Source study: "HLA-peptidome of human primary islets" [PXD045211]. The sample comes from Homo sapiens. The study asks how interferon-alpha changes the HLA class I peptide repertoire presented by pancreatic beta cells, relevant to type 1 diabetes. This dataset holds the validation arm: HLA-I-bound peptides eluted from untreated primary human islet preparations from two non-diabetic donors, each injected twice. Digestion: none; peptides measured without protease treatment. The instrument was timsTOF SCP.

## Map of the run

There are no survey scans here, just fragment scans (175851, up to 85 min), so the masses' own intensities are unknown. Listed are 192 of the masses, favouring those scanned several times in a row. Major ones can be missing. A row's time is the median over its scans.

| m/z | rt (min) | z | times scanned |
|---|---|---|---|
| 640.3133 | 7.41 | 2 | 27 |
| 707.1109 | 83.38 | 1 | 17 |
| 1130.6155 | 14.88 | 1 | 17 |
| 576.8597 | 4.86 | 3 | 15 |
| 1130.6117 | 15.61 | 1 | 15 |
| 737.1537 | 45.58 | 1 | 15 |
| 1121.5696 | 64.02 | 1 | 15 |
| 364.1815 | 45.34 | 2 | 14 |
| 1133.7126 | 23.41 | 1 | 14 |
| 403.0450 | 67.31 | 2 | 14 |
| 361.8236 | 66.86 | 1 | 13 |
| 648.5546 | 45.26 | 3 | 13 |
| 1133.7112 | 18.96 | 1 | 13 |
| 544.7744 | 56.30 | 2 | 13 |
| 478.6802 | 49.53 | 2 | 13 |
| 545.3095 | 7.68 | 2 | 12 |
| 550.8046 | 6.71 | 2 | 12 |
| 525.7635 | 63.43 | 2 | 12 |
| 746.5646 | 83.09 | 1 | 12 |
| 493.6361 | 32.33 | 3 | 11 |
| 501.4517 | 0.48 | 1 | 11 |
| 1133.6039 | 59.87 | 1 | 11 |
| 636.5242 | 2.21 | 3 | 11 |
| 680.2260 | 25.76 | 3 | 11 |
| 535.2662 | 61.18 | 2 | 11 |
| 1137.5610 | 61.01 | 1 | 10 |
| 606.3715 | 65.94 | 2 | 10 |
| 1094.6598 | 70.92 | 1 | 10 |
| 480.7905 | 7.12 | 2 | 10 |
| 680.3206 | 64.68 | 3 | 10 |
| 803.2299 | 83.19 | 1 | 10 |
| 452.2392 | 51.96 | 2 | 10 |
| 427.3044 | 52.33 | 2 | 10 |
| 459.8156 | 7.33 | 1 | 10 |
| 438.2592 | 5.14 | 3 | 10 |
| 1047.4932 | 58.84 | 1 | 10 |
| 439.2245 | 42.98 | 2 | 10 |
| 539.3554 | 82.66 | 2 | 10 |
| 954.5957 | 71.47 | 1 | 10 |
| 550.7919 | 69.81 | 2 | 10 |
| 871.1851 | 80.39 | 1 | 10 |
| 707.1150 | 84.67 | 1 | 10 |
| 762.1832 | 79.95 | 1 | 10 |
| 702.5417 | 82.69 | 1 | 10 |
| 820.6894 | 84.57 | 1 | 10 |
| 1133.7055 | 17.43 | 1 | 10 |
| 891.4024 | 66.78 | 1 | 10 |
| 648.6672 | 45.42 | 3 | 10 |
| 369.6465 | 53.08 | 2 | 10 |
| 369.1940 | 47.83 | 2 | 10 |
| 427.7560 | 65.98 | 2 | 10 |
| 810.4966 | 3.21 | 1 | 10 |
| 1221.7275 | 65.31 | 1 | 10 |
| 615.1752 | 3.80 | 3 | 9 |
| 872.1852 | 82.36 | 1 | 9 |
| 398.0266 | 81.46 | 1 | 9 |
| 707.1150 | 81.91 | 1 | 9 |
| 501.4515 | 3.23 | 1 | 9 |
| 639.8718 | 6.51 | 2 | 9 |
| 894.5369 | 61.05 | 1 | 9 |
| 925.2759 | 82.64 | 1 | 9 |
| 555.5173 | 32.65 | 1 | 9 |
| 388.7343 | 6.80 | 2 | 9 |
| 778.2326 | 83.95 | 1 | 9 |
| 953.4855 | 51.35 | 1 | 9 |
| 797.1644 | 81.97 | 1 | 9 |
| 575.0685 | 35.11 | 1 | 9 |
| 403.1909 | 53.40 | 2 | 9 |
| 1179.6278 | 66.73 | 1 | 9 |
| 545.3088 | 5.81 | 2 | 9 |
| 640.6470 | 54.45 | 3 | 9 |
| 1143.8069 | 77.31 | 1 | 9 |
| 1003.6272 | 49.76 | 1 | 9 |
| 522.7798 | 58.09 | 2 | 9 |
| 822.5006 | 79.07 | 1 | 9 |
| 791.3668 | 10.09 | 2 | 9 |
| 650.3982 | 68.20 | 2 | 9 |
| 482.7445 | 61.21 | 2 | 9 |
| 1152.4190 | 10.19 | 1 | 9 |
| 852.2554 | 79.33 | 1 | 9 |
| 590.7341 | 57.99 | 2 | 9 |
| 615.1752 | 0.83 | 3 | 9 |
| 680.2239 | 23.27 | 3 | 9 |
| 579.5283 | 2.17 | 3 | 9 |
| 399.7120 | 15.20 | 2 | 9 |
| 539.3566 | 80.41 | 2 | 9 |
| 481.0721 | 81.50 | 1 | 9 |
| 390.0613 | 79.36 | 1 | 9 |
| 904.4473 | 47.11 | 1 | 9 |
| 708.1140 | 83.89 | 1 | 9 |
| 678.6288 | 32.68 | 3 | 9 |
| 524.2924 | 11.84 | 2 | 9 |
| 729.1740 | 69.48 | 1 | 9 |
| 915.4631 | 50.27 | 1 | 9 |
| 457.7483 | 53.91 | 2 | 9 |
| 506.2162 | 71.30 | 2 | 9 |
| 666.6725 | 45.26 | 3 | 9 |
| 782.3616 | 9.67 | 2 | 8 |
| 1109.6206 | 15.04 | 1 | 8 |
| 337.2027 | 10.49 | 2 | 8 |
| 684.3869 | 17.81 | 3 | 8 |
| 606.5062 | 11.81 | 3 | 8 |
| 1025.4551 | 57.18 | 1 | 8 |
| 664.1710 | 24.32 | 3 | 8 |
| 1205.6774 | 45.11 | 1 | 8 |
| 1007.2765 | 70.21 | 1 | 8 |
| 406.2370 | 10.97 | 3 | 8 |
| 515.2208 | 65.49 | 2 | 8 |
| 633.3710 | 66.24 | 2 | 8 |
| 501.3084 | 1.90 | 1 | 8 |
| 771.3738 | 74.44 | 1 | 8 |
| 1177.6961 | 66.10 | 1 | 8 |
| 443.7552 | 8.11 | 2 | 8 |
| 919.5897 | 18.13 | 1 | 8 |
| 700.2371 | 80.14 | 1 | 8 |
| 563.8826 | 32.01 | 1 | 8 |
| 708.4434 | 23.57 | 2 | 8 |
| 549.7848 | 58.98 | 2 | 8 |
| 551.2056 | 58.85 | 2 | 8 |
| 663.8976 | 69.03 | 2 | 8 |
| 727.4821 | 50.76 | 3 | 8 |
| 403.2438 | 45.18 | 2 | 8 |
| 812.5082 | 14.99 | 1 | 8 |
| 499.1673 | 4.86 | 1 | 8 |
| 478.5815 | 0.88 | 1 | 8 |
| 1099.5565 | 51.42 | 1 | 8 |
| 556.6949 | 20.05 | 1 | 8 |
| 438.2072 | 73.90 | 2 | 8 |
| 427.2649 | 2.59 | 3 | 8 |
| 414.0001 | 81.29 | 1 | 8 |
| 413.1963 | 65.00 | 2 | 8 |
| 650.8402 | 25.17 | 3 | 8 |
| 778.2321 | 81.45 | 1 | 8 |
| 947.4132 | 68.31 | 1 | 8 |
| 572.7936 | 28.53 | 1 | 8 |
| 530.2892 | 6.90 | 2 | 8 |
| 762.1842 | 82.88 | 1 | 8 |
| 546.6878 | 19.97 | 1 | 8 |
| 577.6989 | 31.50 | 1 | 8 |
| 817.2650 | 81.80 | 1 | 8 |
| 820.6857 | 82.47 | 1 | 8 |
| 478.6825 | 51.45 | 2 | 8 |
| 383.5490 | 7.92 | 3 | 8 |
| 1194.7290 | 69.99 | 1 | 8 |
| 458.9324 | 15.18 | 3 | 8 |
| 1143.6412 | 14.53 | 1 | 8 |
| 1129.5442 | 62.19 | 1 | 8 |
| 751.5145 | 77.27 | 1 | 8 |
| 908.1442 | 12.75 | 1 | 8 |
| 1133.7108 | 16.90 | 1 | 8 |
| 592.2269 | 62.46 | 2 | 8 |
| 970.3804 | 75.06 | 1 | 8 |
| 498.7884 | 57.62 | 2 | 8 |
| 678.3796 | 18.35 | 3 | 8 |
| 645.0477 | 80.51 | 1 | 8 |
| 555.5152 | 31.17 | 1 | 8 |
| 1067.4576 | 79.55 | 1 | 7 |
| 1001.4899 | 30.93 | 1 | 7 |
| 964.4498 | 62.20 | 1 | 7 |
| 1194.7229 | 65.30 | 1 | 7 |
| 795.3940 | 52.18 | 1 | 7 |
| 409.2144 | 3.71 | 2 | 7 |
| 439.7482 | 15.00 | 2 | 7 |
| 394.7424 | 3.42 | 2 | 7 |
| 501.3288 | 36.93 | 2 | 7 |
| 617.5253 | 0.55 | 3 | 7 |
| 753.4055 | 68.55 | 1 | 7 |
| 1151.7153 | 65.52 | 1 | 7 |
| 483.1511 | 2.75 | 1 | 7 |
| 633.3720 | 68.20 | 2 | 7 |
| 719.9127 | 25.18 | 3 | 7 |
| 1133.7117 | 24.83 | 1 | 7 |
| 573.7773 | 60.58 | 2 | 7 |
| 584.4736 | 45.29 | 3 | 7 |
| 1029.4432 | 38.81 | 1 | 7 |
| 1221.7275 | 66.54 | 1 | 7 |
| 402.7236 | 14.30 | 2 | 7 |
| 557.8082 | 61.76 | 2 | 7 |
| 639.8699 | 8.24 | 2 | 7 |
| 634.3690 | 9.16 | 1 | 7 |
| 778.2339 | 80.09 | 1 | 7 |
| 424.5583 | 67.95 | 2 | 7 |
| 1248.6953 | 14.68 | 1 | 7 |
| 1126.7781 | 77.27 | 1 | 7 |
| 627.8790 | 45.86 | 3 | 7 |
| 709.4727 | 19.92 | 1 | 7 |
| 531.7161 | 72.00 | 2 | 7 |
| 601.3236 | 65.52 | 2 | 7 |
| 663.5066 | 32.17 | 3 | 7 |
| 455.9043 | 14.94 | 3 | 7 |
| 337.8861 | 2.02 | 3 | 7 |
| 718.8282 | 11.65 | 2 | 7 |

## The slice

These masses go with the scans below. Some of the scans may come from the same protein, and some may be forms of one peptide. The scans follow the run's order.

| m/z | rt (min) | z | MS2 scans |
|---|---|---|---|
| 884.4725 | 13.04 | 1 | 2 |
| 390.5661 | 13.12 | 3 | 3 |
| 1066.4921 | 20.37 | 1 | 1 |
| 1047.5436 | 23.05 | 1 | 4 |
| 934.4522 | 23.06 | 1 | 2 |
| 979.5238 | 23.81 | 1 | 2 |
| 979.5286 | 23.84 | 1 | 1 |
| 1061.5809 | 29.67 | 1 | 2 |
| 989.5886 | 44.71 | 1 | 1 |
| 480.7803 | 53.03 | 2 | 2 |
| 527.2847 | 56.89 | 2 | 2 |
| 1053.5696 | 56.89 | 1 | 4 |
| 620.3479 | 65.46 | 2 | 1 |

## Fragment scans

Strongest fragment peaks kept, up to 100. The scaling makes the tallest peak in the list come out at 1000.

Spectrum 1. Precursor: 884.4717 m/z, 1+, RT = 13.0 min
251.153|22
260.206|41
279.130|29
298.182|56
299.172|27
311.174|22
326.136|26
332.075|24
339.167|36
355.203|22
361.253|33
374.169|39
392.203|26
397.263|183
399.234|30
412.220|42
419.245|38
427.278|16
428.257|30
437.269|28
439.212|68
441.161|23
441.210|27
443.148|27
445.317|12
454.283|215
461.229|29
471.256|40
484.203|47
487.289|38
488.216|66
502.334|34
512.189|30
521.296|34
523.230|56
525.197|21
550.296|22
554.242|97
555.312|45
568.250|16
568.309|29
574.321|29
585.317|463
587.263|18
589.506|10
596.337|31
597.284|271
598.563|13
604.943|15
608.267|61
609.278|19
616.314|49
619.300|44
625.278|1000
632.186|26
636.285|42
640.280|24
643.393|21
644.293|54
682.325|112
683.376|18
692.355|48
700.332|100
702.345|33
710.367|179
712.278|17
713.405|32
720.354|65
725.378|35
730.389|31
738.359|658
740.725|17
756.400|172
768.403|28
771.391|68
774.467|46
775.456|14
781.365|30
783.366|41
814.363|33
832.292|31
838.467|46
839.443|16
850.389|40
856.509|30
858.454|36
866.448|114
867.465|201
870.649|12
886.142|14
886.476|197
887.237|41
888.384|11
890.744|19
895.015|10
Peptide: IADMGHLK (secure)
What each peak is:
- y2, 260.206
- y3, 397.263
- y4, 454.283
- y5, 585.317
- y6, 700.332
- y7, 771.391
- b5, 488.216
- b6, 625.278
- b7, 738.359
- y5-17, 568.309
- y6-18, 682.325
- b7-18, 720.354
- a6, 597.284
- a7, 710.367
- prec-18, 866.448
- prec-17, 867.465
- internal HL, 251.153
- internal MGHL, 439.212
- internal DMGH, 441.161

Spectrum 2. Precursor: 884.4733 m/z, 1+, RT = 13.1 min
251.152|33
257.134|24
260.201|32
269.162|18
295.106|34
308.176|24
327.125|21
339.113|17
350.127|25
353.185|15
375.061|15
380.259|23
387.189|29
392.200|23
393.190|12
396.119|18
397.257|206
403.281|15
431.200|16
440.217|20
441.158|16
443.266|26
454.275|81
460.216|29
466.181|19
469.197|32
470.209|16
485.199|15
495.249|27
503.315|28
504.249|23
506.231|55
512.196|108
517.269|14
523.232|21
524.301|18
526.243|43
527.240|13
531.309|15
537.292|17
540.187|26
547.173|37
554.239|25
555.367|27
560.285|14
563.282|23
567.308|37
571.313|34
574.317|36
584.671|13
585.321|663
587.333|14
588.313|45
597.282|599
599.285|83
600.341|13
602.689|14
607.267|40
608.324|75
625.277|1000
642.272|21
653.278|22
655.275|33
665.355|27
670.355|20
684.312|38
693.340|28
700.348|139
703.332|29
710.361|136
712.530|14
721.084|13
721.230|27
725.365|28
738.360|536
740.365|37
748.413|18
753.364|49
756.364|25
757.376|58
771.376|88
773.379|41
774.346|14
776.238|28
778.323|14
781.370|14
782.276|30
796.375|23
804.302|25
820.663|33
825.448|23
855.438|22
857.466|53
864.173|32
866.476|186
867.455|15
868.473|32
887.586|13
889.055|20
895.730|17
The same precursor as scan 1 and at about the same time. Shared peaks include scan 1's b6, b7, y2, y3, y4, y5, y6 and y7.
Peptide: IADMGHLK (secure)
What each peak is:
- y2, 260.201
- y3, 397.257
- y4, 454.275
- y5, 585.321
- y6, 700.348
- y7, 771.376
- b4, 431.200
- b6, 625.277
- b7, 738.360
- y7-18, 753.364
- b5-18, 470.209
- b6-18, 607.267
- a6, 597.282
- a7, 710.361
- prec-18, 866.476
- prec-17, 867.455
- internal HL, 251.152
- internal GHL, 308.176
- internal DMGH, 441.158

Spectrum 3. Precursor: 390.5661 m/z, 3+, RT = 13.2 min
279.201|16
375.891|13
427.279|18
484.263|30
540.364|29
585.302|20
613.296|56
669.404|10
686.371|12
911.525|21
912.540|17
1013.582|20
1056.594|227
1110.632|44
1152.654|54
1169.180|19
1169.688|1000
Peptide: RTPEEIRRI (probable)
What each peak is:
- y4^2, 279.201
- y7, 912.540
- y8, 1013.582
- b4, 484.263
- b5, 613.296
- y3-17, 427.279
- y4-17, 540.364
- y5-17, 669.404
- a5, 585.302
- prec, 1169.688

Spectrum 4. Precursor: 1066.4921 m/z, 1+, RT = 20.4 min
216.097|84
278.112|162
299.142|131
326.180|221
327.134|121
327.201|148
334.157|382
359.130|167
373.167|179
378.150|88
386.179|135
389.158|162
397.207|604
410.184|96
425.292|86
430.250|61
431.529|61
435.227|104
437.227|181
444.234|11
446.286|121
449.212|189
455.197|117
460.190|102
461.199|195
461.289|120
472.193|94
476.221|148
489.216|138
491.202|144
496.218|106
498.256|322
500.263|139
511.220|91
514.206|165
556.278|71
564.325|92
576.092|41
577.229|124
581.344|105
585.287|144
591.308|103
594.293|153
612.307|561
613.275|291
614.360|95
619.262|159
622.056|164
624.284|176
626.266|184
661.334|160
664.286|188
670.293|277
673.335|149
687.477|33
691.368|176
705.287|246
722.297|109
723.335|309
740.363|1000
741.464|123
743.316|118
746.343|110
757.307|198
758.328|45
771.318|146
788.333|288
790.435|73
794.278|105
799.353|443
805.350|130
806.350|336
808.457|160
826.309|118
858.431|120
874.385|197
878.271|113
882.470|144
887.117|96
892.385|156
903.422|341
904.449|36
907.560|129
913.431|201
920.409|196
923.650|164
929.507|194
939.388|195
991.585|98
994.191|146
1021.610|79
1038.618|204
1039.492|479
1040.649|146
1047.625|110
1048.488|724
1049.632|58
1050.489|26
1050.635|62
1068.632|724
Peptide: YYQGGTYSK (secure)
What each peak is:
- y3, 397.207
- y4, 498.256
- y6, 612.307
- y7, 740.363
- y8, 903.422
- b2, 327.134
- b3, 455.197
- b6, 670.293
- b8, 920.409
- y6-18, 594.293
- y7-17, 723.335
- a2, 299.142
- a8, 892.385
- prec-18, 1048.488
- internal GGT, 216.097

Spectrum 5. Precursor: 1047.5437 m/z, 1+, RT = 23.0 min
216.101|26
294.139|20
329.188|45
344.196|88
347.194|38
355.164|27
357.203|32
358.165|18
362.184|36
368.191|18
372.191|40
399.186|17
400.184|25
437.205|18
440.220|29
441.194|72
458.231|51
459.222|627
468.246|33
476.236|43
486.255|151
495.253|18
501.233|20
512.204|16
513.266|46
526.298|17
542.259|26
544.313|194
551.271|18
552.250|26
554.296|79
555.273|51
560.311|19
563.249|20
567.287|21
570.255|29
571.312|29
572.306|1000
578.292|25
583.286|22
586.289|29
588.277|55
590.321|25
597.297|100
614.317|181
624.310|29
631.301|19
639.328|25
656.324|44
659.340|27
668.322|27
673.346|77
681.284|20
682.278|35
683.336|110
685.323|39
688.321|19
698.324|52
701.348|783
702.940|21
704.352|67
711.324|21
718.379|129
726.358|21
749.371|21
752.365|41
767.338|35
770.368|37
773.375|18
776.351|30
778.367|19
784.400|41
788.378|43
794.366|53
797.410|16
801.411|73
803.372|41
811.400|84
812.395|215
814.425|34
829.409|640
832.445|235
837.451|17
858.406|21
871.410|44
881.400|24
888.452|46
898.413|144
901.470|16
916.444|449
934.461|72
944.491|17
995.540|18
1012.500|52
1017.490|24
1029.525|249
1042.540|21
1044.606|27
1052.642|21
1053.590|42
Peptide: SQKDIEQSI (secure)
What each peak is:
- y3, 347.194
- y4, 476.236
- y6, 704.352
- y7, 832.445
- b2, 216.101
- b3, 344.196
- b4, 459.222
- b5, 572.306
- b6, 701.348
- b7, 829.409
- b8, 916.444
- y3-18, 329.188
- y4-18, 458.231
- y5-18, 571.312
- y7-18, 814.425
- b5-18, 554.296
- b5-17, 555.273
- b6-18, 683.336
- b7-18, 811.400
- b7-17, 812.395
- a5, 544.313
- a6, 673.346
- a7, 801.411
- a8, 888.452
- prec-18, 1029.525
- internal DIE, 358.165
- internal QKD, 372.191
- internal KDIE, 486.255

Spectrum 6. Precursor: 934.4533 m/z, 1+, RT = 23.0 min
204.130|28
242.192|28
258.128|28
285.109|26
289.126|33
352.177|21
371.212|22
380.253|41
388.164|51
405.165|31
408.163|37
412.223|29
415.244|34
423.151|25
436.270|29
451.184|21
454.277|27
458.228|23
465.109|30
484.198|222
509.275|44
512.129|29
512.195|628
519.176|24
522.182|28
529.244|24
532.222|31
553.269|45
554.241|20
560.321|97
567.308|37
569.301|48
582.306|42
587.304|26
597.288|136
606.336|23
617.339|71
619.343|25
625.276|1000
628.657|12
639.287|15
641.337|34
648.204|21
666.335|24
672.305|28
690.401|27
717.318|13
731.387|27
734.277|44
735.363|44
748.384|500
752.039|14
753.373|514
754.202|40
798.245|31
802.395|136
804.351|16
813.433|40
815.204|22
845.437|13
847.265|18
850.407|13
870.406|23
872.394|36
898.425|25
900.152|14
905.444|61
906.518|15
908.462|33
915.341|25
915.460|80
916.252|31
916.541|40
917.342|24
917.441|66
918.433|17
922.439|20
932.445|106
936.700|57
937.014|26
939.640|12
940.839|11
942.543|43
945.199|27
Peptide: ADMGHLKY (secure)
What each peak is:
- y4, 560.321
- y5, 617.339
- y6, 748.384
- b5, 512.195
- b6, 625.276
- b7, 753.373
- b7-18, 735.363
- a5, 484.198
- a6, 597.288
- internal GHLK, 436.270

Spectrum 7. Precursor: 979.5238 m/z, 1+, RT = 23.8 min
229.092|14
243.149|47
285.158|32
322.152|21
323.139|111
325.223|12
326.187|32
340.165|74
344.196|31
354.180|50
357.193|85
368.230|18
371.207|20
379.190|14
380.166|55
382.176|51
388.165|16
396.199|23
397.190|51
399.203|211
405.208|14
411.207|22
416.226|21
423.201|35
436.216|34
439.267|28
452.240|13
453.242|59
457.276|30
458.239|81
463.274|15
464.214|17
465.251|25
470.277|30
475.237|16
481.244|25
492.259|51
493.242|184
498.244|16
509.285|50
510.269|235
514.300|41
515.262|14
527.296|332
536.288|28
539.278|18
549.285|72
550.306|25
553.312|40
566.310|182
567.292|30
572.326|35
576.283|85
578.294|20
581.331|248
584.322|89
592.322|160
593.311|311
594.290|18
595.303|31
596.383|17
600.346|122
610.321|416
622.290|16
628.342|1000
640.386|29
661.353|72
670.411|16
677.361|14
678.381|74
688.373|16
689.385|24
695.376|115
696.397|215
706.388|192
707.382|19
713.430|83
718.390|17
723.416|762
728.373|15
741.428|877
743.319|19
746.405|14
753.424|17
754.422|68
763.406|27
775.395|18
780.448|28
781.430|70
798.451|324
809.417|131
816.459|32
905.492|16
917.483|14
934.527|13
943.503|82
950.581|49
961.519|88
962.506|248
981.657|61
Peptide: GLNNKTIGY (secure)
What each peak is:
- y4, 453.242
- y5, 581.331
- y6, 695.376
- y7, 809.417
- b3, 285.158
- b4, 399.203
- b5, 527.296
- b6, 628.342
- b7, 741.428
- b8, 798.451
- y6-18, 677.361
- b4-17, 382.176
- b5-18, 509.285
- b5-17, 510.269
- b7-18, 723.416
- b8-18, 780.448
- b8-17, 781.430
- a4, 371.207
- a6, 600.346
- a7, 713.430
- prec-18, 961.519
- prec-17, 962.506
- internal NN, 229.092
- internal NK, 243.149
- internal NKT-18, 326.187
- internal NKT, 344.196
- internal NNK, 357.193
- internal NKTI, 457.276
- internal NNKT, 458.239
- internal LNNK, 470.277

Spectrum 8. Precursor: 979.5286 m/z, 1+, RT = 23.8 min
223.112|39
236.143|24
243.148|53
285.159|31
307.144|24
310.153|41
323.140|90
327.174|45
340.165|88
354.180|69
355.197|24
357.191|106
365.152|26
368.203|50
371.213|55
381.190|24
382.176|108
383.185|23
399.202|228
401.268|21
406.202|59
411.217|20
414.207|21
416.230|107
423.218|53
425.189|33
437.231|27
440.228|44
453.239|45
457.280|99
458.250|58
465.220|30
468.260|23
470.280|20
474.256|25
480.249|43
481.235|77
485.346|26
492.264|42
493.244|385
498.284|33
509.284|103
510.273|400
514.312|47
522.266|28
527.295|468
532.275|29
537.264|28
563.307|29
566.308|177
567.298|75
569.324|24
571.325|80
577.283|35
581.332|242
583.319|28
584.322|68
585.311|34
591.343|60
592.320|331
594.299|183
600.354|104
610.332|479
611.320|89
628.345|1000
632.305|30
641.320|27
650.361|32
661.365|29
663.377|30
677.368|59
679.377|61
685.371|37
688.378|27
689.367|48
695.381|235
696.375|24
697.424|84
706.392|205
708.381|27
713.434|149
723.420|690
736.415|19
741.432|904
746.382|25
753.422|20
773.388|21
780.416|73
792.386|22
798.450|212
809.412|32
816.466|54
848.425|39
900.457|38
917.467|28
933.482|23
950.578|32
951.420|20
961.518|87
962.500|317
Same precursor as scan 7 and at about the same time. Recurring here: scan 7's b5, b6, b7, b8, y4, y5, y6 and y7.
Peptide: GLNNKTIGY (secure)
What each peak is:
- y4, 453.239
- y5, 581.332
- y6, 695.381
- y7, 809.412
- b3, 285.159
- b4, 399.202
- b5, 527.295
- b6, 628.345
- b7, 741.432
- b8, 798.450
- y6-18, 677.368
- y7-17, 792.386
- b4-18, 381.190
- b4-17, 382.176
- b5-18, 509.284
- b5-17, 510.273
- b6-18, 610.332
- b6-17, 611.320
- b7-18, 723.420
- a6, 600.354
- a7, 713.434
- prec-18, 961.518
- prec-17, 962.500
- internal NK, 243.148
- internal NNK, 357.191
- internal NKTI, 457.280
- internal LNNK, 470.280
- b4-17 isotope, 383.185
- y6 isotope, 696.375

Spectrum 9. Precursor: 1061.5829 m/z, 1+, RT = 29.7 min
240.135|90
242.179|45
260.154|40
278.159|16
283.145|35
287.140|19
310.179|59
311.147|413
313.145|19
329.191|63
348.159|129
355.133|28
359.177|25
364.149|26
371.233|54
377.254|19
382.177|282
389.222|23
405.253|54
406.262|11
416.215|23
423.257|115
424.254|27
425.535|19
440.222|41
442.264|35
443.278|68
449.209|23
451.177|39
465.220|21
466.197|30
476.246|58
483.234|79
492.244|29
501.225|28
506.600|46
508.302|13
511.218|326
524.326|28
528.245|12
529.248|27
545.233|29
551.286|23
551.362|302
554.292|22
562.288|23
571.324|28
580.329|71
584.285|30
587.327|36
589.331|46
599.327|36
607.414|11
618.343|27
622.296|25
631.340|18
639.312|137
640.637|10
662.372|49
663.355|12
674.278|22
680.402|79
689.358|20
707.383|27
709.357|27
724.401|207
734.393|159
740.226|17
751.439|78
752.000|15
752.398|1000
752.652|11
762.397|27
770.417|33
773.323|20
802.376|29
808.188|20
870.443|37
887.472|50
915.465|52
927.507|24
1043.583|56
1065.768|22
Peptide: YFAEKLYK (secure)
What each peak is:
- y2, 310.179
- y3, 423.257
- y4, 551.362
- y5, 680.402
- y6, 751.439
- b2, 311.147
- b3, 382.177
- b4, 511.218
- b5, 639.312
- b6, 752.398
- b7, 915.465
- y3-18, 405.253
- y5-18, 662.372
- y5-17, 663.355
- b5-17, 622.296
- b6-18, 734.393
- a2, 283.145
- a6, 724.401
- a7, 887.472
- prec-18, 1043.583
- internal FAE, 348.159
- internal EKL, 371.233
- internal AEKL, 442.264
- internal FAEK, 476.246
- y3-18 isotope, 406.262
- y3 isotope, 424.254

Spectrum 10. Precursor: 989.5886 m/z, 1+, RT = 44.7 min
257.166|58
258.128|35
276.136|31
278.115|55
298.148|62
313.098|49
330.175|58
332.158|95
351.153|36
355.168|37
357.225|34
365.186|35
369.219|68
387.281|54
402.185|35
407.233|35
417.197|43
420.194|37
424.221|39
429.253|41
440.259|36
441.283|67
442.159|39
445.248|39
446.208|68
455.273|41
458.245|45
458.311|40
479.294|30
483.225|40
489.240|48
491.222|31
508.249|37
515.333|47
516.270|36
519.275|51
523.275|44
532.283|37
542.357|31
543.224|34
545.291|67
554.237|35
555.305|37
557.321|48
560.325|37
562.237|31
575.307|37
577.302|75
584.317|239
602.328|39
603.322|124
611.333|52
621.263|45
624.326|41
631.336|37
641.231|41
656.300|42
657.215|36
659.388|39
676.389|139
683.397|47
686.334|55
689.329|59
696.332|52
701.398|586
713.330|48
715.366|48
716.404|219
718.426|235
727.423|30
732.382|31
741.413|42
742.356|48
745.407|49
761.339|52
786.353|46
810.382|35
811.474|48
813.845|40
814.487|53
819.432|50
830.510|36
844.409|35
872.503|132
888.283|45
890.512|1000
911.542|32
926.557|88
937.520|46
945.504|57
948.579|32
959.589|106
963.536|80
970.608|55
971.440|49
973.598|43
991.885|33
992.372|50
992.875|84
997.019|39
Peptide: SAIPYALRV (secure)
What each peak is:
- y3, 387.281
- y4, 458.311
- y6, 718.426
- b4, 369.219
- b5, 532.283
- b6, 603.322
- b7, 716.404
- b8, 872.503
- y4-17, 441.283
- y6-17, 701.398
- y7-17, 814.487
- internal PYA, 332.158
- internal AIPY, 445.248

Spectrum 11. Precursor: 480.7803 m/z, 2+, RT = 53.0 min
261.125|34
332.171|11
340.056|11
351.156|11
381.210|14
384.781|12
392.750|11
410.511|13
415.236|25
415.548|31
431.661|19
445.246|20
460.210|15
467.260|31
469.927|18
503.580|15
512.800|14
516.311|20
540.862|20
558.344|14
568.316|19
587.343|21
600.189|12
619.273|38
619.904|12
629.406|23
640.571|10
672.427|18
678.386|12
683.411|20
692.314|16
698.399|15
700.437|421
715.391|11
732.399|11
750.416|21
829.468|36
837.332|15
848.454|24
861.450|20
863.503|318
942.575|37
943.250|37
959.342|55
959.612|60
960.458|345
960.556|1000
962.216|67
Peptide: PYALRVEL (secure)
What each peak is:
- y4, 516.311
- y5, 629.406
- y7, 863.503
- b2, 261.125
- b3, 332.171
- b4, 445.246
- b6, 700.437
- b7, 829.468
- b7^2, 415.236
- b6-17, 683.411
- a6, 672.427
- prec, 960.556

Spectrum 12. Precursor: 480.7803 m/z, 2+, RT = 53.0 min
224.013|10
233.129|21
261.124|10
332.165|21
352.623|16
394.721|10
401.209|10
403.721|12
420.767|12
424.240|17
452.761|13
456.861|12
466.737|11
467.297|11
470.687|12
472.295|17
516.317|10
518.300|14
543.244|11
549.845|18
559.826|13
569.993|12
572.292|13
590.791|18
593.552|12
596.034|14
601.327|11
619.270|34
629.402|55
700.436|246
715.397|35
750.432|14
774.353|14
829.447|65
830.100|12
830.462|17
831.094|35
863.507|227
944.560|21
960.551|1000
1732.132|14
The same precursor as scan 11 and at about the same time. The peaks in common include scan 11's b2, b3, b6, y4, y5 and y7.
Peptide: PYALRVEL (secure)
What each peak is:
- y4, 516.317
- y5, 629.402
- y7, 863.507
- b2, 261.124
- b3, 332.165
- b6, 700.436
- b7, 829.447
- a2, 233.129
- prec, 960.551
- b7 isotope, 830.462

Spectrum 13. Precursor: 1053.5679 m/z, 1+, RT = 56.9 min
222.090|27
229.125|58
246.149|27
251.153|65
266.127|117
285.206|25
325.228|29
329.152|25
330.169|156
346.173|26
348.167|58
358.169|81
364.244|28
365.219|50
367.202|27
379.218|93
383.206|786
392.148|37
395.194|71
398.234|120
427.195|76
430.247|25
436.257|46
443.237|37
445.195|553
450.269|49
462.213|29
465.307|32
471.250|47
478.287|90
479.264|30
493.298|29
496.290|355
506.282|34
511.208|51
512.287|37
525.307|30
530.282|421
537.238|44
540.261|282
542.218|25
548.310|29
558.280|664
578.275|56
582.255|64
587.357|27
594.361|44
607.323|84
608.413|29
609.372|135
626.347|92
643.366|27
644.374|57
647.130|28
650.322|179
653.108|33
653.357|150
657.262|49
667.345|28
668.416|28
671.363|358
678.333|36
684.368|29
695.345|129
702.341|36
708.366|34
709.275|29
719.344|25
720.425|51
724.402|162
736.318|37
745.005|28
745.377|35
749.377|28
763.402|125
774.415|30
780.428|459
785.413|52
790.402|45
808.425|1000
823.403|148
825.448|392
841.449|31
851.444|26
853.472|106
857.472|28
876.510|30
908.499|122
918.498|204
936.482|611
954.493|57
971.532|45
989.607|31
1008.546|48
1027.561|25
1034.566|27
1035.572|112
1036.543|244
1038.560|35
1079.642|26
Peptide: SLEDILHQV (secure)
What each peak is:
- y2, 246.149
- y3, 383.206
- y4, 496.290
- y5, 609.372
- y6, 724.402
- b3, 330.169
- b4, 445.195
- b5, 558.280
- b6, 671.363
- b7, 808.425
- b8, 936.482
- y4-18, 478.287
- y4-17, 479.264
- b6-18, 653.357
- a5, 530.282
- a6, 643.366
- a7, 780.428
- a8, 908.499
- prec-17, 1036.543
- internal LH, 251.153
- internal HQ, 266.127
- internal LEDI, 471.250

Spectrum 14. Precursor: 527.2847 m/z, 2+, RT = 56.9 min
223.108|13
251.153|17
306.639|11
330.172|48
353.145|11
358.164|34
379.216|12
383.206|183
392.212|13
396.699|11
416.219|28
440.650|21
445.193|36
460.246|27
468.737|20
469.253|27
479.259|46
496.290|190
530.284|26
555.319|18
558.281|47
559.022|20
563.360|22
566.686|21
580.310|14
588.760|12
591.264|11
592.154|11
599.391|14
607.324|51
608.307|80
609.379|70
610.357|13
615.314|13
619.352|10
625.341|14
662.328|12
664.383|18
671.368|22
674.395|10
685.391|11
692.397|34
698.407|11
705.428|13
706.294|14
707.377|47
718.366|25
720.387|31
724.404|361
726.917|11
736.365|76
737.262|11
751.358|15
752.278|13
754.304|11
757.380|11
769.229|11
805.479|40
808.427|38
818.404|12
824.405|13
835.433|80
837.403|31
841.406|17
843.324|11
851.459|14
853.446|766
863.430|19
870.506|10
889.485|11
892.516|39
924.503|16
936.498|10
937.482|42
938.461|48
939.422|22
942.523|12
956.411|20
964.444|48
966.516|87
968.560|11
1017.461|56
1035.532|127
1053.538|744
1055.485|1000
Same neutral mass as scan 13, at another charge and at about the same time. Recurring here: that scan's b5, b6, b7, b8, y3, y4, y5 and y6.
Peptide: SLEDILHQV (secure)
What each peak is:
- y3, 383.206
- y4, 496.290
- y5, 609.379
- y6, 724.404
- y7, 853.446
- y8, 966.516
- b3, 330.172
- b4, 445.193
- b5, 558.281
- b6, 671.368
- b7, 808.427
- b8, 936.498
- b8^2, 468.737
- y4-17, 479.259
- y6-17, 707.377
- y7-18, 835.433
- a5, 530.284
- internal LED, 358.164
- internal LHQ, 379.216

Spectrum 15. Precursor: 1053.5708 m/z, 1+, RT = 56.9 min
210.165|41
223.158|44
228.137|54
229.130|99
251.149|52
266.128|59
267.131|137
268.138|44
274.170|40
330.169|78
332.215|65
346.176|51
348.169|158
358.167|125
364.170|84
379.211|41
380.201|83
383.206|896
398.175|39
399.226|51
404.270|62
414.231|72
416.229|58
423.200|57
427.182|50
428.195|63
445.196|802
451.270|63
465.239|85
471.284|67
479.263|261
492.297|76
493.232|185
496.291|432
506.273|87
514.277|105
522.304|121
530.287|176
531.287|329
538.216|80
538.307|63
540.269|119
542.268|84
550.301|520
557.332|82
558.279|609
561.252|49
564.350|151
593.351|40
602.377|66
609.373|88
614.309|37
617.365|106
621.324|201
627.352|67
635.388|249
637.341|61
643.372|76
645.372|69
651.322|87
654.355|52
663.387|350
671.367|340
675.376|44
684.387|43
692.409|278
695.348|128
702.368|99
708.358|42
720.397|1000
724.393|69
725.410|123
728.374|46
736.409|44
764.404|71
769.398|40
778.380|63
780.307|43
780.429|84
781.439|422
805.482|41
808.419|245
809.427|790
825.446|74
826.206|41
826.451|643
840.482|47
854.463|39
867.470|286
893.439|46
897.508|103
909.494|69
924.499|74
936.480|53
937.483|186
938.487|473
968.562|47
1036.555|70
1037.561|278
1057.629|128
The same precursor as scan 13 and at about the same time. Shared peaks include scan 13's b5, b6, b7, b8, y3, y4, y5 and y6.
Peptide: SLEDILHQV (secure)
What each peak is:
- y3, 383.206
- y4, 496.291
- y5, 609.373
- y6, 724.393
- b3, 330.169
- b4, 445.196
- b5, 558.279
- b6, 671.367
- b7, 808.419
- b8, 936.480
- y2-18, 228.137
- y4-17, 479.263
- b4-18, 427.182
- b5-18, 540.269
- a5, 530.287
- a6, 643.372
- a7, 780.429
- prec-17, 1036.555
- internal LED, 358.167
- internal LHQ, 379.211
- internal ILHQ, 492.297

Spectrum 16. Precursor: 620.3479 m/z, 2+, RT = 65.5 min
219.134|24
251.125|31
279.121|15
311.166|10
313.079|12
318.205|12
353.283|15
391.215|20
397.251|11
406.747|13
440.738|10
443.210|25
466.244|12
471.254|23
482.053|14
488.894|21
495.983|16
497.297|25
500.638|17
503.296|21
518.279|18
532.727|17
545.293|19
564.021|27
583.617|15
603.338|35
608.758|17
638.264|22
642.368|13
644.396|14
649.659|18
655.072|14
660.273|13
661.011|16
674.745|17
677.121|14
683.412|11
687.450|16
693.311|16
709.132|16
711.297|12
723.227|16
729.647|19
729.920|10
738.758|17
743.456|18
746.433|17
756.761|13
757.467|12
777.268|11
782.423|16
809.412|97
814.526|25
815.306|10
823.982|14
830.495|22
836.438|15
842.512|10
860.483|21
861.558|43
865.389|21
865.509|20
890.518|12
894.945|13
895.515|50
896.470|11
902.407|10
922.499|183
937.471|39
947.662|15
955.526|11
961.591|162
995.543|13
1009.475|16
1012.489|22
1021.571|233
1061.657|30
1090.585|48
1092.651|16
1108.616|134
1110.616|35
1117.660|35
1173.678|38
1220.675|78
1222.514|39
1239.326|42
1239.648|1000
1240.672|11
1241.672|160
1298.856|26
Peptide: FMFQRVLVSL (secure)
What each peak is:
- y2, 219.134
- y3, 318.205
- y7, 814.526
- y8, 961.591
- y9, 1092.651
- b2, 279.121
- b6, 809.412
- b7, 922.499
- b8, 1021.571
- b9, 1108.616
- b5-17, 693.311
- b9-18, 1090.585
- a2, 251.125

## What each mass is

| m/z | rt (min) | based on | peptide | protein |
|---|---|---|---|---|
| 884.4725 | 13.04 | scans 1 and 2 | IADMGHLK | PCNA |
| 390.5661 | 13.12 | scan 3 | RTPEEIRRI | ANXA4 |
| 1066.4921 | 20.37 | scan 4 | YYQGGTYSK | FGG |
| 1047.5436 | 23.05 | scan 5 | SQKDIEQSI | ANXA4 |
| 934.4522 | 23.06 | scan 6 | ADMGHLKY | PCNA |
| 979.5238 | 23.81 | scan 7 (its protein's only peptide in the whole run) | GLNNKTIGY | MORC4 (rests on one peptide) |
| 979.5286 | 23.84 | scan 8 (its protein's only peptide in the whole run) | GLNNKTIGY | MORC4 (rests on one peptide) |
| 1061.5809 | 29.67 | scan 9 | YFAEKLYK | ANXA4 |
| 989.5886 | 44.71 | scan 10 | SAIPYALRV | FGG |
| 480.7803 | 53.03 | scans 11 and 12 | PYALRVEL | FGG |
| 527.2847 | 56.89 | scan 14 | SLEDILHQV | FGG |
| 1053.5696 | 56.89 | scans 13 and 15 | SLEDILHQV | FGG |
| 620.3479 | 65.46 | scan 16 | FMFQRVLVSL | ANXA4 |

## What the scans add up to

- Scans 1, 2 and 6: 2 peptides of Proliferating cell nuclear antigen (PCNA, P12004). These scans cover residues 241-249 of its 261 residues.
- Scans 3, 5, 9 and 16: 4 peptides of Annexin A4 (ANXA4, P09525). These scans cover residues 116-124, 146-155, 216-224 and 249-256 of its 319 residues.
- Scans 4, 10, 11, 12, 13, 14 and 15: 4 peptides of Fibrinogen gamma chain (FGG, P02679). These scans cover residues 68-76, 266-276 and 374-382 of its 453 residues.